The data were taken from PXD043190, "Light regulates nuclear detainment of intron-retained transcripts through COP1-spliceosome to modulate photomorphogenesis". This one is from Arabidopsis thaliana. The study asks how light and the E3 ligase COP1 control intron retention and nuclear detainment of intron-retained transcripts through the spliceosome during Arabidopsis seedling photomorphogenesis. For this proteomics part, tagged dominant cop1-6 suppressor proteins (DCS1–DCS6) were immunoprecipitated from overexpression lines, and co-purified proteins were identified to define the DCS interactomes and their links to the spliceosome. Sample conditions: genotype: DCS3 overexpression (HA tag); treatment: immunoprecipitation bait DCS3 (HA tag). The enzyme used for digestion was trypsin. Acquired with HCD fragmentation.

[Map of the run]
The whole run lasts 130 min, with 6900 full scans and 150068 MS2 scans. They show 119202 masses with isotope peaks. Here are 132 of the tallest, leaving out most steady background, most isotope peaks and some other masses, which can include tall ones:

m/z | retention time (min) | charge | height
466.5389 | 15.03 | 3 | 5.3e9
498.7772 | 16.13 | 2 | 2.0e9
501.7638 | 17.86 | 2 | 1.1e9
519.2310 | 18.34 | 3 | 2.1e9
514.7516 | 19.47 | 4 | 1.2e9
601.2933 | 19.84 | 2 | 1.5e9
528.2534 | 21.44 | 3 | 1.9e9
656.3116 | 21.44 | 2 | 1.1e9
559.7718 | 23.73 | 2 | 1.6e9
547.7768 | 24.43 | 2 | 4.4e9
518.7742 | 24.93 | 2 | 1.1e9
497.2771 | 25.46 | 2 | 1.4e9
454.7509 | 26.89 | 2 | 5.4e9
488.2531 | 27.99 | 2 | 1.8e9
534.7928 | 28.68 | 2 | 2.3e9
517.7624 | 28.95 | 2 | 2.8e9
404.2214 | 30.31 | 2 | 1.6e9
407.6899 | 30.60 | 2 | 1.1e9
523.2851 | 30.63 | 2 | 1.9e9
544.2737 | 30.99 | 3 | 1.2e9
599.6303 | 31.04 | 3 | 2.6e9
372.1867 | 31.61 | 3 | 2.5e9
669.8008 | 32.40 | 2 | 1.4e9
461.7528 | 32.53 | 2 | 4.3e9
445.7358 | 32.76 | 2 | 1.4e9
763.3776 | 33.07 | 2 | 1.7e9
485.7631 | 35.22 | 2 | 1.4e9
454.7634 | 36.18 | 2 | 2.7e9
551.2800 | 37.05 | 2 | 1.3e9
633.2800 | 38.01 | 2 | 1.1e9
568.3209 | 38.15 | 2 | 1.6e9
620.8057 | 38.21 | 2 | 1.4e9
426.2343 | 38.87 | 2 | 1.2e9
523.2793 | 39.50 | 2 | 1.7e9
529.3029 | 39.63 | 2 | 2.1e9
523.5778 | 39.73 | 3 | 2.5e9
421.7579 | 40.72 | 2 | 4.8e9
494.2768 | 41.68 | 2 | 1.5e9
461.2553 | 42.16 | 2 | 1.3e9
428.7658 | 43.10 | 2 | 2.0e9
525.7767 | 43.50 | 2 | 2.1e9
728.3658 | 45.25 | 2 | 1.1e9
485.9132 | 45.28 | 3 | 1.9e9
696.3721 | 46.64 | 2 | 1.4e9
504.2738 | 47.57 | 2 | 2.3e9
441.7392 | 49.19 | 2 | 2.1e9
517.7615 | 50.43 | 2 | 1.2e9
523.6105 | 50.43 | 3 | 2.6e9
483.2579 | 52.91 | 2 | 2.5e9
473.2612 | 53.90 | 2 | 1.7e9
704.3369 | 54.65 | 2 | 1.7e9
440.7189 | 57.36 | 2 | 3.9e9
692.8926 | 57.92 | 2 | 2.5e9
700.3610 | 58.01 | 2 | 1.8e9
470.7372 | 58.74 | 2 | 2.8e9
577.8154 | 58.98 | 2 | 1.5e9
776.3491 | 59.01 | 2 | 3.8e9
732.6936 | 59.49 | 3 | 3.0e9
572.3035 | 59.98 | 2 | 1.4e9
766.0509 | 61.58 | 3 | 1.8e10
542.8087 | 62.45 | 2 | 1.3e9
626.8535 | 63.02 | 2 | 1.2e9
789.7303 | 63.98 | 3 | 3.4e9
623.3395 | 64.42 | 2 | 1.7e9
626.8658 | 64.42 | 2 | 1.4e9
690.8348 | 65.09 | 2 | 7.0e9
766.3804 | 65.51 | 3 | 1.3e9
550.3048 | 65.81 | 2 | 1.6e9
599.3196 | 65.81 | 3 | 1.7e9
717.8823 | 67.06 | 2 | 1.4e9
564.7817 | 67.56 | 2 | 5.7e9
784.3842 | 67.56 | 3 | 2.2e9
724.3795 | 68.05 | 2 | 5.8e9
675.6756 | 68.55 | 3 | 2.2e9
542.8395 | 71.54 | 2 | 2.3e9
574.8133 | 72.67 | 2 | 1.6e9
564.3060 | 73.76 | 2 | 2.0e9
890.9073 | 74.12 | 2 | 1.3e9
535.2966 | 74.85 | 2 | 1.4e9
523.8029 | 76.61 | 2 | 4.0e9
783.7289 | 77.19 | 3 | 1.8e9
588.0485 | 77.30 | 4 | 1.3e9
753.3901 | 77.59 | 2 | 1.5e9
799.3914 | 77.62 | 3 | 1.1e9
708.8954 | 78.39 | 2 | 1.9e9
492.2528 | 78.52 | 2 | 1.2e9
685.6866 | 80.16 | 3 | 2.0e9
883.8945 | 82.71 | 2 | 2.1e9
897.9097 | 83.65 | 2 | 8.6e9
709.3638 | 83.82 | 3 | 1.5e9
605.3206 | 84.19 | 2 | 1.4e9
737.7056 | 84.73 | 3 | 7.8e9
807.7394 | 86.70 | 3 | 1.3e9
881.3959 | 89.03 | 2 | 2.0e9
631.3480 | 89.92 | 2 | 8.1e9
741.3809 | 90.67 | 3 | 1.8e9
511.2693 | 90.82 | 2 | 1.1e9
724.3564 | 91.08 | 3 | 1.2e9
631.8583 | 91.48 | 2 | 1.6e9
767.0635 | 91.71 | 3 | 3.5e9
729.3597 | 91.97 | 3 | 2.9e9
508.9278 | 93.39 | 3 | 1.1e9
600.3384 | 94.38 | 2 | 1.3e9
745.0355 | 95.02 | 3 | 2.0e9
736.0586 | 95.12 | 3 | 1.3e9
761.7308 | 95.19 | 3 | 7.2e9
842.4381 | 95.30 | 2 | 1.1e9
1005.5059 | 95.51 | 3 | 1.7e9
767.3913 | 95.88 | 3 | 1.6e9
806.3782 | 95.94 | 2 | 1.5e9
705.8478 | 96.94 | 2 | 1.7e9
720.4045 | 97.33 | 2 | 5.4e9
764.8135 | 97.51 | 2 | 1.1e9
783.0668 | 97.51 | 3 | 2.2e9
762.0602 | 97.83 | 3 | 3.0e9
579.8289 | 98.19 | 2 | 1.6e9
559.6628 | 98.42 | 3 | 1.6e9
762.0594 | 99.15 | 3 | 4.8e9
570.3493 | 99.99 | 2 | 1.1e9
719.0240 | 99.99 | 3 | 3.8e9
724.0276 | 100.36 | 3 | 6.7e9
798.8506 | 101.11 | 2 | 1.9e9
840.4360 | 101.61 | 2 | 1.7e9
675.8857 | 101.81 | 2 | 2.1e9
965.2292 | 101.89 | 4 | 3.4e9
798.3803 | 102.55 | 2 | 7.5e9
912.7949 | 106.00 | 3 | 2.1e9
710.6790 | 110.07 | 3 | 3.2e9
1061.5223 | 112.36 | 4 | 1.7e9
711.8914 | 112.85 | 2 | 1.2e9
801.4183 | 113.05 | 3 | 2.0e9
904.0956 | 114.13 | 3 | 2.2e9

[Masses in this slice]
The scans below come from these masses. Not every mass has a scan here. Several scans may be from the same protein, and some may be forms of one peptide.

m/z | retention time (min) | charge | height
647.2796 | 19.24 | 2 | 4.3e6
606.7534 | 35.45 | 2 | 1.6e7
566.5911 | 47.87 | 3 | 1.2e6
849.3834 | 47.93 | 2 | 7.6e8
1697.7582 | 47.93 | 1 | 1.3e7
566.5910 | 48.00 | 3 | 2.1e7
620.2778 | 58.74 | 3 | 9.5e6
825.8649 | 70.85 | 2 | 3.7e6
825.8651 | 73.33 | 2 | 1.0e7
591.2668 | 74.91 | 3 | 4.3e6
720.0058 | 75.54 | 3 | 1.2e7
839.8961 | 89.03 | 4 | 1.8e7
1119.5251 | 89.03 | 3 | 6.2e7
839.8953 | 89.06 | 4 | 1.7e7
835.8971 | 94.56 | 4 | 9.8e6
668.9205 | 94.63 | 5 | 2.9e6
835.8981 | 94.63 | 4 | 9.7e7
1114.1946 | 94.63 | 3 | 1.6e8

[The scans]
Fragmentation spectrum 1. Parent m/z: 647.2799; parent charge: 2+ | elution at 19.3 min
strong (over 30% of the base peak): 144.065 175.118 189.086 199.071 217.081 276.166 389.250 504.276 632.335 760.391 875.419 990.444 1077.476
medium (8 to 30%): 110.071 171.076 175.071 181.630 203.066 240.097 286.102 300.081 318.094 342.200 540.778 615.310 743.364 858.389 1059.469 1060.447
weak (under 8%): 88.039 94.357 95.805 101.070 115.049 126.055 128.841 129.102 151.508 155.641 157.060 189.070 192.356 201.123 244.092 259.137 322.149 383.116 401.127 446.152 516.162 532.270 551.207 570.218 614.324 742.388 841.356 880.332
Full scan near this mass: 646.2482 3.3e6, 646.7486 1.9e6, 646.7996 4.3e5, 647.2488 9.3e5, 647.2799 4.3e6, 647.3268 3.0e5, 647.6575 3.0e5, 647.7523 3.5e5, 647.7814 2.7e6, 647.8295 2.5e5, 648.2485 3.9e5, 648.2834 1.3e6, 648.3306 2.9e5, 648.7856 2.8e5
Fragment annotation: 1077.476 is y9, 875.419 is y7, 189.086 is a2, 990.444 is y8, 632.335 is y5, 276.166 is y2, 760.391 is y6, 504.276 is y4, 217.081 is b2, 389.250 is y3, 199.071 is b2-H2O, 175.118 is y1, 286.102 is b3-H2O, 743.364 is y6-NH3, 318.094 is internal SDD, 203.066 is internal SD, 1059.469 is y9-H2O, 858.389 is y7-NH3, 615.310 is y5-NH3, 1060.447 is y9-NH3, 175.071 is internal SD-CO, 300.081 is internal SDD-H2O, 446.152 is internal SDDQ, 244.092 is internal DQ, 259.137 is y2-NH3, 614.324 is y5-H2O, 401.127 is b4-H2O, 88.039 is a1, 742.388 is y6-H2O, 101.070 is immonium Q
Rank 1: DTSDDQQDITR
Reliability: 99%
Protein: Ribulose bisphosphate carboxylase/oxygenase activase, chloroplastic (RCA, P10896)

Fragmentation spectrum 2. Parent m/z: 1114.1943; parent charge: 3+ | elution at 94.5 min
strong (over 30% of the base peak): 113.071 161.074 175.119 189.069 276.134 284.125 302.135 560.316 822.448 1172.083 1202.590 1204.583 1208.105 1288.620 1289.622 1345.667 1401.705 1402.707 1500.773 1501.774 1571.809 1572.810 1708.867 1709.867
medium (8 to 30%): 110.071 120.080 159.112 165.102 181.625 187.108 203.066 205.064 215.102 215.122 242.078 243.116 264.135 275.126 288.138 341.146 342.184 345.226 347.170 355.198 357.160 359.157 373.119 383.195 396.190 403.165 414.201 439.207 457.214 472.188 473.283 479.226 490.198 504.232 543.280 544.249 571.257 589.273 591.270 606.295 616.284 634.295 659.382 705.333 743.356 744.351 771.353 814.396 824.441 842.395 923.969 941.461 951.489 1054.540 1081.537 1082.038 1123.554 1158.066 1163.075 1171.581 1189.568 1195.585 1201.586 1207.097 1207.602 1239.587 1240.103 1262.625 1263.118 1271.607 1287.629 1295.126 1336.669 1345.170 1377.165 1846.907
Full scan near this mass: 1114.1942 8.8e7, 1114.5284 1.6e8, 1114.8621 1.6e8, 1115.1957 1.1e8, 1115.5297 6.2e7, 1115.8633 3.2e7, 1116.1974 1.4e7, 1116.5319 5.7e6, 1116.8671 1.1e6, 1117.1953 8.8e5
Fragment annotation: 1572.810 is y14 iso1, 1402.707 is y12 iso1, 1289.622 is y11 iso1, 1288.620 is y11, 1401.705 is y12, 1501.774 is y13 iso1, 1571.809 is y14, 189.069 is b2, 284.125 is internal VDS-H2O, 161.074 is a2, 1500.773 is y13, 822.448 is y7, 175.119 is y1, 302.135 is internal VDS, 1202.590 is y10 iso1, 1708.867 is y15, 560.316 is y5, 120.080 is immonium F, 1201.586 is y10, 490.198 is b5, 110.071 is immonium H, 472.188 is b5-H2O, 288.138 is b3, 403.165 is b4, 345.226 is y3, 951.489 is y8, 1082.038 is y20^2+ iso1, 659.382 is y6, 347.170 is internal FQA, 571.257 is b6-H2O, 473.283 is y4, 1081.537 is y20^2+
Rank 1: GMVDSVFQAPM[+15.9949]GTGTHHAVLSSYEYVSQGLR
Reliability: 99%
Protein: Ribulose bisphosphate carboxylase/oxygenase activase, chloroplastic (RCA, P10896)

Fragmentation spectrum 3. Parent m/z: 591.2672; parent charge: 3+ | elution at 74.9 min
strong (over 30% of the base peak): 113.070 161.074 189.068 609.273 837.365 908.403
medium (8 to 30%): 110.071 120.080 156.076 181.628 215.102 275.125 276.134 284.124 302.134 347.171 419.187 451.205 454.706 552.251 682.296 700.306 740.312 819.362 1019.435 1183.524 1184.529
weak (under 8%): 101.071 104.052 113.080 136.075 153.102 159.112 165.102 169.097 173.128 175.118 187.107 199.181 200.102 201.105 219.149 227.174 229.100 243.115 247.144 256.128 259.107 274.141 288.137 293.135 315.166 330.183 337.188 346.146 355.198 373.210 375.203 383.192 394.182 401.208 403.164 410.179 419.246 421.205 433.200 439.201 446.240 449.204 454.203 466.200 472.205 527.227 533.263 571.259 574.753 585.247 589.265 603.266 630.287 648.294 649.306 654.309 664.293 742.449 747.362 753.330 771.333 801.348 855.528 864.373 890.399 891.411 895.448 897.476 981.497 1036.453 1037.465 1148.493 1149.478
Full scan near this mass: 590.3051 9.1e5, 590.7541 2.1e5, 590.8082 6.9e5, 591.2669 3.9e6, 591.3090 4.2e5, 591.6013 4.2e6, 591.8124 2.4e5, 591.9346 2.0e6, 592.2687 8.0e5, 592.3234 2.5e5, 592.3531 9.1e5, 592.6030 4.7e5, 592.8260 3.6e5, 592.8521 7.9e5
Compared with scan 2, the neutral mass is about 1568.78 Da lighter. Recurring here: that scan's b2, b3 and b4.
Fragment annotation: 837.365 is y8, 161.074 is a2, 189.068 is b2, 908.403 is y9, 609.273 is y6, 276.134 is internal FQ, 284.124 is internal VDS-H2O, 419.187 is y8^2+, 120.080 is immonium F, 740.312 is y7, 302.134 is internal VDS, 156.076 is y1, 1019.435 is y10-NH3, 347.171 is internal FQA, 275.125 is y2-H2O, 1184.529 is y11 iso1, 1183.524 is y11, 819.362 is y8-H2O, 215.102 is internal VD, 451.205 is y4, 110.071 is immonium H, 454.706 is y9^2+, 552.251 is y5, 293.135 is y2, 449.204 is internal DSVF, 187.107 is internal SV, 201.105 is internal PM-CO, 288.137 is b3, 1037.465 is y10 iso1, 219.149 is internal VF-CO, 410.179 is y8-H2O^2+, 1036.453 is y10, 159.112 is internal SV-CO, 589.265 is b6, 375.203 is internal VFQ, 200.102 is internal QA, 104.052 is immonium M, 229.100 is internal PM, 169.097 is internal AP, 101.071 is immonium Q, 890.399 is y9-H2O, 247.144 is internal VF, 403.164 is b4, 394.182 is y3, 446.240 is internal VFQA
Rank 1: GMVDSVFQAPMGTGTHH
Reliability: 99%
Protein: Ribulose bisphosphate carboxylase/oxygenase activase, chloroplastic (RCA, P10896)

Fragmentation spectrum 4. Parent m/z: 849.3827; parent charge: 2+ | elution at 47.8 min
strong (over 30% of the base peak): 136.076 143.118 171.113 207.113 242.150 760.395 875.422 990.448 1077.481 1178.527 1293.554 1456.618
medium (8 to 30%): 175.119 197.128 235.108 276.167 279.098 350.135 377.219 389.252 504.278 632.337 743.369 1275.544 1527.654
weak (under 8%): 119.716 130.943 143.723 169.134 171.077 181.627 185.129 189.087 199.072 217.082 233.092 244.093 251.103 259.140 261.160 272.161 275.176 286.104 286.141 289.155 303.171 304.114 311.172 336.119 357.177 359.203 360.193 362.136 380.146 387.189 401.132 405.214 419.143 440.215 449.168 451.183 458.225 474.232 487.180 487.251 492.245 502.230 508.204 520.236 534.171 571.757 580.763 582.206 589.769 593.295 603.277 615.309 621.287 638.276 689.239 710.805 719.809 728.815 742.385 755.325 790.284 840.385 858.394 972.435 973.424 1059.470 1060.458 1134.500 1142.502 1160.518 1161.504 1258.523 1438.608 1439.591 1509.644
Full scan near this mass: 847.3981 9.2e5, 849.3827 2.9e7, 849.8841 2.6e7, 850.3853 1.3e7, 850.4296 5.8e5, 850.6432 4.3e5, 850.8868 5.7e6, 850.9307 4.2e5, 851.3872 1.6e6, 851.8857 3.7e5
Relative to scan 1, this peptide measures about 404.21 Da heavier. Recurring here: scan 1's y2, y3, y4, y5, y6, y7, y8 and y9. Moved by the same mass: scan 1's b2 to 621.287 (b6 here).
Fragment annotation: 1293.554 is y11, 1178.527 is y10, 1077.481 is y9, 171.113 is b2, 242.150 is b3, 760.395 is y6, 143.118 is a2, 990.448 is y8, 875.422 is y7, 136.076 is immonium Y, 1456.618 is y12, 207.113 is internal AY-CO, 389.252 is y3, 276.167 is y2, 504.278 is y4, 632.337 is y5, 350.135 is internal AYD, 279.098 is internal YD, 1275.544 is y11-H2O, 175.119 is y1, 235.108 is internal AY, 1527.654 is y13, 743.369 is y6-NH3, 377.219 is a4, 217.082 is internal DT, 1160.518 is y10-H2O, 719.809 is y12-H2O^2+, 380.146 is internal YDT, 1438.608 is y12-H2O, 638.276 is y11-H2O^2+, 357.177 is internal QDI, 742.385 is y6-H2O, 251.103 is internal YD-CO, 1059.470 is y9-H2O, 1060.458 is y9-NH3, 189.087 is internal TS, 451.183 is internal AYDT, 458.225 is internal QDIT, 1161.504 is y10-NH3, 615.309 is y5-NH3, 858.394 is y7-NH3, 286.104 is internal DTS-H2O, 362.136 is internal YDT-H2O, 973.424 is y8-NH3, 621.287 is b6, 520.236 is b5, 419.143 is internal DTSD, 589.769 is y10^2+, 840.385 is parent-H2O^2+, 755.325 is y13-H2O^2+, 580.763 is y10-H2O^2+, 603.277 is b6-H2O, 259.140 is y2-NH3, 492.245 is a5, 502.230 is b5-H2O, 405.214 is b4, 972.435 is y8-H2O, 1509.644 is y13-H2O, 171.077 is internal TS-H2O, 728.815 is y12^2+, 1439.591 is y12-NH3, 487.251 is y4-NH3, 244.093 is internal DQ, 185.129 is internal LA, 304.114 is internal DTS, 487.180 is internal DDQQ, 199.072 is internal DT-H2O, 593.295 is a6
Rank 1: GLAYDTSDDQQDITR
Reliability: 99%
Protein: Ribulose bisphosphate carboxylase/oxygenase activase, chloroplastic (RCA, P10896)

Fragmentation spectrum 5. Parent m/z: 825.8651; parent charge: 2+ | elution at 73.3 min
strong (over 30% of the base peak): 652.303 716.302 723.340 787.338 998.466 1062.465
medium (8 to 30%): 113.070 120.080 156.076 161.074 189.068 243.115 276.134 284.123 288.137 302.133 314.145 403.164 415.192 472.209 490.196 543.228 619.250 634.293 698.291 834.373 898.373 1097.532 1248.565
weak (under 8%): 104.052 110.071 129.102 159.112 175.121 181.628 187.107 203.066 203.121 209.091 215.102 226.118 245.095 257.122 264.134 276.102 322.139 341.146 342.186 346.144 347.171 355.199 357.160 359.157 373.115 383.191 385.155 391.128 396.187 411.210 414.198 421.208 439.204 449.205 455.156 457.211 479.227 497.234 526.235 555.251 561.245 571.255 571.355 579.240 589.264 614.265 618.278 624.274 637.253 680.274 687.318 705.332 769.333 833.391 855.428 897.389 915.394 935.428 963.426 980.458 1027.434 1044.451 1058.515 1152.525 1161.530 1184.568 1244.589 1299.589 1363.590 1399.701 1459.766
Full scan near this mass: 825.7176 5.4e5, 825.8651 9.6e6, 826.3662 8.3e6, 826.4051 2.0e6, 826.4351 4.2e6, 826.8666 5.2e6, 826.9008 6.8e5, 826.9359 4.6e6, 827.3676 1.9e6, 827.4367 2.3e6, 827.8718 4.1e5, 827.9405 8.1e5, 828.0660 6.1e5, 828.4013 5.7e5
Compared with scan 2, the neutral mass is about 1689.85 Da lighter. Recurring here: that scan's b2, b3, b4 and b5.
Fragment annotation: 716.302 is y7, 652.303 is y7-CH4SO, 1062.465 is y10, 787.338 is y8, 998.466 is y10-CH4SO, 723.340 is y8-CH4SO, 189.068 is b2, 161.074 is a2, 898.373 is y9-NH3, 284.123 is internal VDS-H2O, 156.076 is y1, 314.145 is y3, 403.164 is b4, 276.134 is internal FQ, 288.137 is b3, 302.133 is internal VDS, 490.196 is b5, 1097.532 is y11-CH4SO, 698.291 is y7-H2O, 120.080 is immonium F, 415.192 is y4, 619.250 is y6, 1248.565 is y12, 897.389 is y9-H2O, 555.251 is y6-CH4SO, 104.052 is immonium M, 159.112 is internal SV-CO, 215.102 is internal VD, 589.264 is b6, 915.394 is y9, 769.333 is y8-H2O, 571.255 is b6-H2O, 1299.589 is y13-CH4SO, 1044.451 is y10-H2O, 1161.530 is y11, 1184.568 is y12-CH4SO, 347.171 is internal FQA, 1363.590 is y13, 187.107 is internal SV, 110.071 is immonium H, 346.144 is internal MVD, 385.155 is b4-H2O, 245.095 is internal PM[+15.9949], 257.122 is y2, 203.066 is internal DS, 935.428 is b9, 449.205 is internal DSVF
Rank 1: GMVDSVFQAPM[+15.9949]GTGTH
Reliability: 99%
Protein: Ribulose bisphosphate carboxylase/oxygenase activase, chloroplastic (RCA, P10896)

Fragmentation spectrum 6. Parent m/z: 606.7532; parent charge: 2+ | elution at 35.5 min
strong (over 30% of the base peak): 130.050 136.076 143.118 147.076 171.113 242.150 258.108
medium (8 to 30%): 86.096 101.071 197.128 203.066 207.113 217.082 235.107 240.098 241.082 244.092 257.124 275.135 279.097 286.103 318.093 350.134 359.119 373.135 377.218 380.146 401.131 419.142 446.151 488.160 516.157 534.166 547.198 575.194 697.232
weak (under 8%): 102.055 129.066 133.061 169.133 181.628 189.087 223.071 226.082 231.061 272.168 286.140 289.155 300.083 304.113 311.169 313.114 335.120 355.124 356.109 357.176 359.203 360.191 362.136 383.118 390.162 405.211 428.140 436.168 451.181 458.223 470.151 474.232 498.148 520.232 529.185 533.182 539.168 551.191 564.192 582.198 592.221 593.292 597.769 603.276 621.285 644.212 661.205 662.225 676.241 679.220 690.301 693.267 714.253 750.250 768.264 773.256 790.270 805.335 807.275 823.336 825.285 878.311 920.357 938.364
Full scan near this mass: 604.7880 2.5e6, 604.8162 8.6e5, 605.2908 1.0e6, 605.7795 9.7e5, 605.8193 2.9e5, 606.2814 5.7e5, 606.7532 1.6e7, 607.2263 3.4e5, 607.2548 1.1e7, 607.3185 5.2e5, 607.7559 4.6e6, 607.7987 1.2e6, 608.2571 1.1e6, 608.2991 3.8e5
Against scan 4, this peptide measures about 485.26 Da lighter. The peaks in common include that scan's b2, b3, b4 and b6. Shifted by that mass: scan 4's y5 to 147.076 (y1 here), y6 to 275.135 (y2 here), y7 to 390.162 (y3 here), y9 to 592.221 (y5 here), y10 to 693.267 (y6 here).
Fragment annotation: 171.113 is b2, 147.076 is y1, 143.118 is a2, 242.150 is b3, 130.050 is y1-NH3, 258.108 is y2-NH3, 136.076 is immonium Y, 207.113 is internal AY-CO, 373.135 is y3-NH3, 257.124 is y2-H2O, 350.134 is internal AYD, 244.092 is internal DQ, 419.142 is internal DTSD, 318.093 is internal SDD, 446.151 is internal SDDQ, 377.218 is a4, 217.082 is internal DT, 86.096 is immonium L/I, 235.107 is internal AY, 279.097 is internal YD, 101.071 is immonium Q, 275.135 is y2, 286.103 is internal DTS-H2O, 488.160 is y4-NH3, 380.146 is internal YDT, 359.119 is internal DDQ, 575.194 is y5-NH3, 203.066 is internal SD, 231.061 is internal DD, 451.181 is internal AYDT, 405.211 is b4, 189.087 is internal TS, 304.113 is internal DTS, 390.162 is y3, 603.276 is b6-H2O, 693.267 is y6, 621.285 is b6, 592.221 is y5, 362.136 is internal YDT-H2O, 676.241 is y6-NH3, 129.066 is y1-H2O, 938.364 is b9, 920.357 is b9-H2O, 805.335 is b8-H2O, 690.301 is b7-H2O, 593.292 is a6, 823.336 is b8, 300.083 is internal SDD-H2O
Rank 1: GLAYDTSDDQQ
Reliability: 99%
Protein: Ribulose bisphosphate carboxylase/oxygenase activase, chloroplastic (RCA, P10896)

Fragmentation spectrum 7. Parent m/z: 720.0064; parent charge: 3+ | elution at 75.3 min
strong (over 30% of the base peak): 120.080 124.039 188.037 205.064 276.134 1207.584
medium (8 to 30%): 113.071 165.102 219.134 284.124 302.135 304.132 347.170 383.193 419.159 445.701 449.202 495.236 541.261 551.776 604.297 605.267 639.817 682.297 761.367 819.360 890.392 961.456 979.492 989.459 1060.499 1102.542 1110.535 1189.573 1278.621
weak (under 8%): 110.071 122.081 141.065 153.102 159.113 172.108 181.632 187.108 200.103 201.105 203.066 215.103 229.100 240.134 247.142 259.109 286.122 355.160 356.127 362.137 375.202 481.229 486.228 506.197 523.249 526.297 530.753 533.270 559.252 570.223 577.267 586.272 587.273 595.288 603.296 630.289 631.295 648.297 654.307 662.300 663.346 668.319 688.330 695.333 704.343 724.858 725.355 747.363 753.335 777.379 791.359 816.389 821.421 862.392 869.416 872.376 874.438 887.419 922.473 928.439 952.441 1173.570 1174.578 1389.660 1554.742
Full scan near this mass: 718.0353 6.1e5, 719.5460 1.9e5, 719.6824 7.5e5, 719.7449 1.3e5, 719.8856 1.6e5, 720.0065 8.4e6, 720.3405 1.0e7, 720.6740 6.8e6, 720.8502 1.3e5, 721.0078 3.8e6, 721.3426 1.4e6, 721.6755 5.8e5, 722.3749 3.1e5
Fragment annotation: 205.064 is b2, 1207.584 is y12, 276.134 is a3, 120.080 is immonium F, 1278.621 is y13, 284.124 is internal VDS-H2O, 302.135 is internal VDS, 604.297 is y12^2+, 979.492 is y10, 304.132 is b3, 347.170 is internal FQA, 1189.573 is y12-H2O, 541.261 is b6-CH4SO, 1110.535 is y11, 219.134 is y2, 639.817 is y13^2+, 419.159 is b4, 449.202 is internal DSVF, 201.105 is internal PM-CO, 688.330 is b7-CH4SO, 355.160 is b4-CH4SO, 141.065 is b2-CH4SO, 526.297 is y5, 375.202 is internal VFQ, 777.379 is y15^2+, 887.419 is b9-CH4SO, 1389.660 is y14-NH3, 821.421 is y8, 922.473 is y9, 200.103 is internal QA, 187.108 is internal SV, 240.134 is b3-CH4SO, 229.100 is internal PM, 159.113 is internal SV-CO, 695.333 is y14-NH3^2+, 110.071 is immonium H, 215.103 is internal VD, 362.137 is internal M[+15.9949]VD, 595.288 is y12-H2O^2+, 816.389 is b8-CH4SO, 172.108 is internal QA-CO, 203.066 is internal DS, 247.142 is internal VF, 286.122 is b3-H2O
Rank 1: GM[+15.9949]VDSVFQAPMGTGTHHAVLS
Reliability: 99%
Protein: Ribulose bisphosphate carboxylase/oxygenase activase, chloroplastic (RCA, P10896)

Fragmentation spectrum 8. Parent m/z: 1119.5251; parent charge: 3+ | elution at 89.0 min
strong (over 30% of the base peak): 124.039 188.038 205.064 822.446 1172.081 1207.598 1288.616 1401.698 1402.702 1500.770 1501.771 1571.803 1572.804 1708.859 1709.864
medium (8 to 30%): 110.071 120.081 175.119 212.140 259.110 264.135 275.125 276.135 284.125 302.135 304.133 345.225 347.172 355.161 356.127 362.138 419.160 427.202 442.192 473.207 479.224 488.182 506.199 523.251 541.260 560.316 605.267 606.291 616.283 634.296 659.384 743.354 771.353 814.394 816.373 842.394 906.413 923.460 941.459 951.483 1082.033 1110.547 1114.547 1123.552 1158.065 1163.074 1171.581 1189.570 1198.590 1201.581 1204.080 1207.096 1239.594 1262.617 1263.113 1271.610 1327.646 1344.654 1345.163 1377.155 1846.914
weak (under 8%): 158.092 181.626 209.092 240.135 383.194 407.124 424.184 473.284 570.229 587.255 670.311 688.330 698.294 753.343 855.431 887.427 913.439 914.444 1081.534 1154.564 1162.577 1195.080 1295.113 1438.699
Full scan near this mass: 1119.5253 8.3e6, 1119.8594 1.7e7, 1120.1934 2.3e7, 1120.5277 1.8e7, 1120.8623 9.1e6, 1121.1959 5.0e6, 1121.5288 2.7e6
Compared with scan 2, this peptide measures about 15.99 Da heavier. The peaks in common include scan 2's y8, y10, y11, y12, y13, y14, y15 and y20^2+. Shifted by that mass: scan 2's b2 to 205.064, b3 to 304.133, b4 to 419.160.
Fragment annotation: 205.064 is b2, 1572.804 is y14 iso1, 1402.702 is y12 iso1, 1401.698 is y12, 1288.616 is y11, 1709.864 is y15 iso1, 1571.803 is y14, 1501.771 is y13 iso1, 1500.770 is y13, 1708.859 is y15, 822.446 is y7, 276.135 is a3, 175.119 is y1, 1201.581 is y10, 284.125 is internal VDS-H2O, 560.316 is y5, 304.133 is b3, 302.135 is internal VDS, 1114.547 is y9, 419.160 is b4, 1082.033 is y20^2+ iso1, 110.071 is immonium H, 951.483 is y8, 355.161 is b4-CH4SO, 120.081 is immonium F, 541.260 is b6-CH4SO, 659.384 is y6, 605.267 is b6, 362.138 is internal M[+15.9949]VD, 442.192 is b5-CH4SO, 347.172 is internal FQA, 345.225 is y3, 488.182 is b5-H2O, 923.460 is y16^2+, 1195.080 is y22-NH3^2+, 1081.534 is y20^2+, 158.092 is y1-NH3, 887.427 is b9-CH4SO, 473.284 is y4, 688.330 is b7-CH4SO, 240.135 is b3-CH4SO, 587.255 is b6-H2O
Rank 1: GM[+15.9949]VDSVFQAPM[+15.9949]GTGTHHAVLSSYEYVSQGLR
Reliability: 99%
Protein: Ribulose bisphosphate carboxylase/oxygenase activase, chloroplastic (RCA, P10896)

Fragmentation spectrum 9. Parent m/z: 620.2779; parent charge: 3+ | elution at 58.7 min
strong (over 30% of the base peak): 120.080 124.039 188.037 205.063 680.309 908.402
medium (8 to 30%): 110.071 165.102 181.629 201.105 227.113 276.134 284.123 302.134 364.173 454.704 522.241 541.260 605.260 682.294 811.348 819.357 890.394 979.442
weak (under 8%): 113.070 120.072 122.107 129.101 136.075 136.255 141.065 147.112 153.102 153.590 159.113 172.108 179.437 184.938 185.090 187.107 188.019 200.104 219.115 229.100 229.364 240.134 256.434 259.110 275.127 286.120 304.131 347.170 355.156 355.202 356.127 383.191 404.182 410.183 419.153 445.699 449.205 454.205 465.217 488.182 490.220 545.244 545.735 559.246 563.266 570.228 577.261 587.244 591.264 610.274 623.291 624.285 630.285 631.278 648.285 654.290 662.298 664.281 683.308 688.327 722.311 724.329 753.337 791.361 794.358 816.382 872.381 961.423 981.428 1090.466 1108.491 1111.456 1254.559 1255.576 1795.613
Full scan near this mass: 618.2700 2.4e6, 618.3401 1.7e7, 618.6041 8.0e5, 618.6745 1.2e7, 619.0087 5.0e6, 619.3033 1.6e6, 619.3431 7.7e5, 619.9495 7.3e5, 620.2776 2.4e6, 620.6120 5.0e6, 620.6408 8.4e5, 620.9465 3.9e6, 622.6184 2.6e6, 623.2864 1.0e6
Relative to scan 5, this peptide measures about 208.10 Da heavier. Moved by the same mass: that scan's y1 to 364.173 (y3 here), y2 to 465.217 (y4 here), y3 to 522.241 (y5 here), y4 to 623.291 (y6 here).
Fragment annotation: 908.402 is y9, 205.063 is b2, 120.080 is immonium F, 680.309 is y7, 454.704 is y9^2+, 276.134 is a3, 979.442 is y10, 811.348 is y8, 284.123 is internal VDS-H2O, 605.260 is b6, 227.113 is y2, 302.134 is internal VDS, 890.394 is y9-H2O, 201.105 is internal PM-CO, 364.173 is y3, 522.241 is y5, 110.071 is immonium H, 819.357 is y16-NH3^2+, 541.260 is b6-CH4SO, 623.291 is y6, 688.327 is b7-CH4SO, 1090.466 is y11-NH3, 229.100 is internal PM, 304.131 is b3, 347.170 is internal FQA, 587.244 is b6-H2O, 490.220 is y10^2+, 961.423 is y10-H2O, 445.699 is y9-H2O^2+, 545.244 is y11-H2O^2+, 465.217 is y4, 1254.559 is y12, 577.261 is a6, 141.065 is b2-CH4SO, 488.182 is b5-H2O, 419.153 is b4, 159.113 is internal SV-CO, 286.120 is b3-H2O, 662.298 is y7-H2O, 816.382 is b8-CH4SO, 240.134 is b3-CH4SO, 187.107 is internal SV, 545.735 is y11-NH3^2+, 172.108 is internal QA-CO, 200.104 is internal QA
Rank 1: GM[+15.9949]VDSVFQAPMGTGTHHA
Reliability: 99%
Protein: Ribulose bisphosphate carboxylase/oxygenase activase, chloroplastic (RCA, P10896)

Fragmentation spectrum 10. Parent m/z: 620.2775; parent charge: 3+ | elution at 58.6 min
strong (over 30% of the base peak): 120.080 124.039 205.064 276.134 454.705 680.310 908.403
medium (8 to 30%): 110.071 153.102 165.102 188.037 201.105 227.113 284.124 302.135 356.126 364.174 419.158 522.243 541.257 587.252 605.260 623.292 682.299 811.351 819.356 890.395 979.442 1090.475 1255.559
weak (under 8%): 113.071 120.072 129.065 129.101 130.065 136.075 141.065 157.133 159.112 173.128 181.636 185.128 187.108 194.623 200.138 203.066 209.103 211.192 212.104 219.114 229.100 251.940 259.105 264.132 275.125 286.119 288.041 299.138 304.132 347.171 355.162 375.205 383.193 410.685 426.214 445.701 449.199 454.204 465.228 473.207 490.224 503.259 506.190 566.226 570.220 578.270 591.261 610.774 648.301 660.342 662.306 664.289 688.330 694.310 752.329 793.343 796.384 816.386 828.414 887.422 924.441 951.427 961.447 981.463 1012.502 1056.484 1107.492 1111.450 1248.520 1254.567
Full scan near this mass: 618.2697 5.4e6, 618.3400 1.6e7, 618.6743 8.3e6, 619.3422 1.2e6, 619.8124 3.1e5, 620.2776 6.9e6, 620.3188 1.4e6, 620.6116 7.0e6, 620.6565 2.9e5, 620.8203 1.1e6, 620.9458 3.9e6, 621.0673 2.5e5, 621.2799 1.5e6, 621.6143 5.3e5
Same precursor as scan 9 and at about the same time. The peaks in common include scan 9's y6, y7, y8, y9, y9^2+, y10, y10^2+ and y12.
Fragment annotation: 908.403 is y9, 205.064 is b2, 120.080 is immonium F, 680.310 is y7, 276.134 is a3, 454.705 is y9^2+, 979.442 is y10, 811.351 is y8, 284.124 is internal VDS-H2O, 605.260 is b6, 227.113 is y2, 302.135 is internal VDS, 364.174 is y3, 890.395 is y9-H2O, 541.257 is b6-CH4SO, 1090.475 is y11-NH3, 201.105 is internal PM-CO, 522.243 is y5, 623.292 is y6, 110.071 is immonium H, 587.252 is b6-H2O, 419.158 is b4, 347.171 is internal FQA, 304.132 is b3, 490.224 is y10^2+, 662.306 is y7-H2O, 445.701 is y9-H2O^2+, 229.100 is internal PM, 1254.567 is y12, 951.427 is b9, 688.330 is b7-CH4SO, 887.422 is b9-CH4SO, 752.329 is b7, 355.162 is b4-CH4SO, 141.065 is b2-CH4SO, 816.386 is b8-CH4SO, 1107.492 is y11, 375.205 is internal VFQ, 275.125 is internal HH, 506.190 is b5, 286.119 is b3-H2O, 159.112 is internal SV-CO, 793.343 is y8-H2O, 187.108 is internal SV, 203.066 is internal DS, 209.103 is y2-H2O
Rank 1: GM[+15.9949]VDSVFQAPMGTGTHHA
Reliability: 99%
Protein: Ribulose bisphosphate carboxylase/oxygenase activase, chloroplastic (RCA, P10896)

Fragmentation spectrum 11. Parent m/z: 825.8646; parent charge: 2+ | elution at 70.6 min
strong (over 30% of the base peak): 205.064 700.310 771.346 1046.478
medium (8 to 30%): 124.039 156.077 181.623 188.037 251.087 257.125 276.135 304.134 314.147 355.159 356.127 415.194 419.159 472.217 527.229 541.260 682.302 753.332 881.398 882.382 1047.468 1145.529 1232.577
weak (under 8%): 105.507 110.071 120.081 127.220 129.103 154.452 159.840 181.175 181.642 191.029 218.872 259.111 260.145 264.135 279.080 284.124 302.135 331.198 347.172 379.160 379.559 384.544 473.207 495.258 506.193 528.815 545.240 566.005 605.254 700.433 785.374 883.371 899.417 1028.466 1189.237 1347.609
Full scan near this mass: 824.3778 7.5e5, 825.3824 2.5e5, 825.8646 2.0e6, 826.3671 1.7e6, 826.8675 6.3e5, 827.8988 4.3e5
The same precursor as scan 5, but 3 min earlier. A modification may sit on another residue here, which would move the fragments between the two sites. Shared peaks include scan 5's y1, y2, y3 and y4.
Fragment annotation: 700.310 is y7, 771.346 is y8, 205.064 is b2, 1046.478 is y10, 472.217 is y5, 156.077 is y1, 882.382 is y9-NH3, 419.159 is b4, 314.147 is y3, 682.302 is y7-H2O, 304.134 is b3, 276.135 is a3, 1232.577 is y12, 881.398 is y9-H2O, 753.332 is y8-H2O, 541.260 is b6-CH4SO, 415.194 is y4, 257.125 is y2, 355.159 is b4-CH4SO, 506.193 is b5, 302.135 is internal VDS, 899.417 is y9, 1347.609 is y13, 284.124 is internal VDS-H2O, 1028.466 is y10-H2O, 120.081 is immonium F, 110.071 is immonium H, 545.240 is internal PMGTGT, 605.254 is b6, 347.172 is internal FQA
Rank 1: GM[+15.9949]VDSVFQAPMGTGTH
Reliability: 99%
Protein: Ribulose bisphosphate carboxylase/oxygenase activase, chloroplastic (RCA, P10896)

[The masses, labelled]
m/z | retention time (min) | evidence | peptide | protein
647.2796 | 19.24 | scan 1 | DTSDDQQDITR | RCA
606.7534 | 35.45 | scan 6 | GLAYDTSDDQQ | RCA
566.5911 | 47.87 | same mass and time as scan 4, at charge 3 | GLAYDTSDDQQDITR | RCA
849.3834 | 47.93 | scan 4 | GLAYDTSDDQQDITR | RCA
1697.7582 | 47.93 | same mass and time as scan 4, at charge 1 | GLAYDTSDDQQDITR | RCA
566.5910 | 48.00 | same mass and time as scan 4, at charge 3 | GLAYDTSDDQQDITR | RCA
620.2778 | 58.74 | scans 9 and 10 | GM[+15.9949]VDSVFQAPMGTGTHHA | RCA
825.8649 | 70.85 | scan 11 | GM[+15.9949]VDSVFQAPMGTGTH | RCA
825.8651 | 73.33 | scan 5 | GMVDSVFQAPM[+15.9949]GTGTH | RCA
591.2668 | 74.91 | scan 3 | GMVDSVFQAPMGTGTHH | RCA
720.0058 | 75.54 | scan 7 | GM[+15.9949]VDSVFQAPMGTGTHHAVLS | RCA
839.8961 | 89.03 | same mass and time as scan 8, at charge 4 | GM[+15.9949]VDSVFQAPM[+15.9949]GTGTHHAVLSSYEYVSQGLR | RCA
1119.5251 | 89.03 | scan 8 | GM[+15.9949]VDSVFQAPM[+15.9949]GTGTHHAVLSSYEYVSQGLR | RCA
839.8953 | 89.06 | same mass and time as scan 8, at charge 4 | GM[+15.9949]VDSVFQAPM[+15.9949]GTGTHHAVLSSYEYVSQGLR | RCA
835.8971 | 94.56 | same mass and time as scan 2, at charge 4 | GMVDSVFQAPM[+15.9949]GTGTHHAVLSSYEYVSQGLR | RCA
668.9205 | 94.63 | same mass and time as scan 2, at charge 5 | GMVDSVFQAPM[+15.9949]GTGTHHAVLSSYEYVSQGLR | RCA
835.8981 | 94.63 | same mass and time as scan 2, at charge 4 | GMVDSVFQAPM[+15.9949]GTGTHHAVLSSYEYVSQGLR | RCA
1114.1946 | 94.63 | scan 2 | GMVDSVFQAPM[+15.9949]GTGTHHAVLSSYEYVSQGLR | RCA

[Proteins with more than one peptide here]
- Scans 1, 2, 3, 4, 5, 6, 7, 8, 9, 10 and 11: 8 peptides of Ribulose bisphosphate carboxylase/oxygenase activase, chloroplastic (RCA, P10896). These scans cover residues 73-87 and 90-120 of its 474 residues.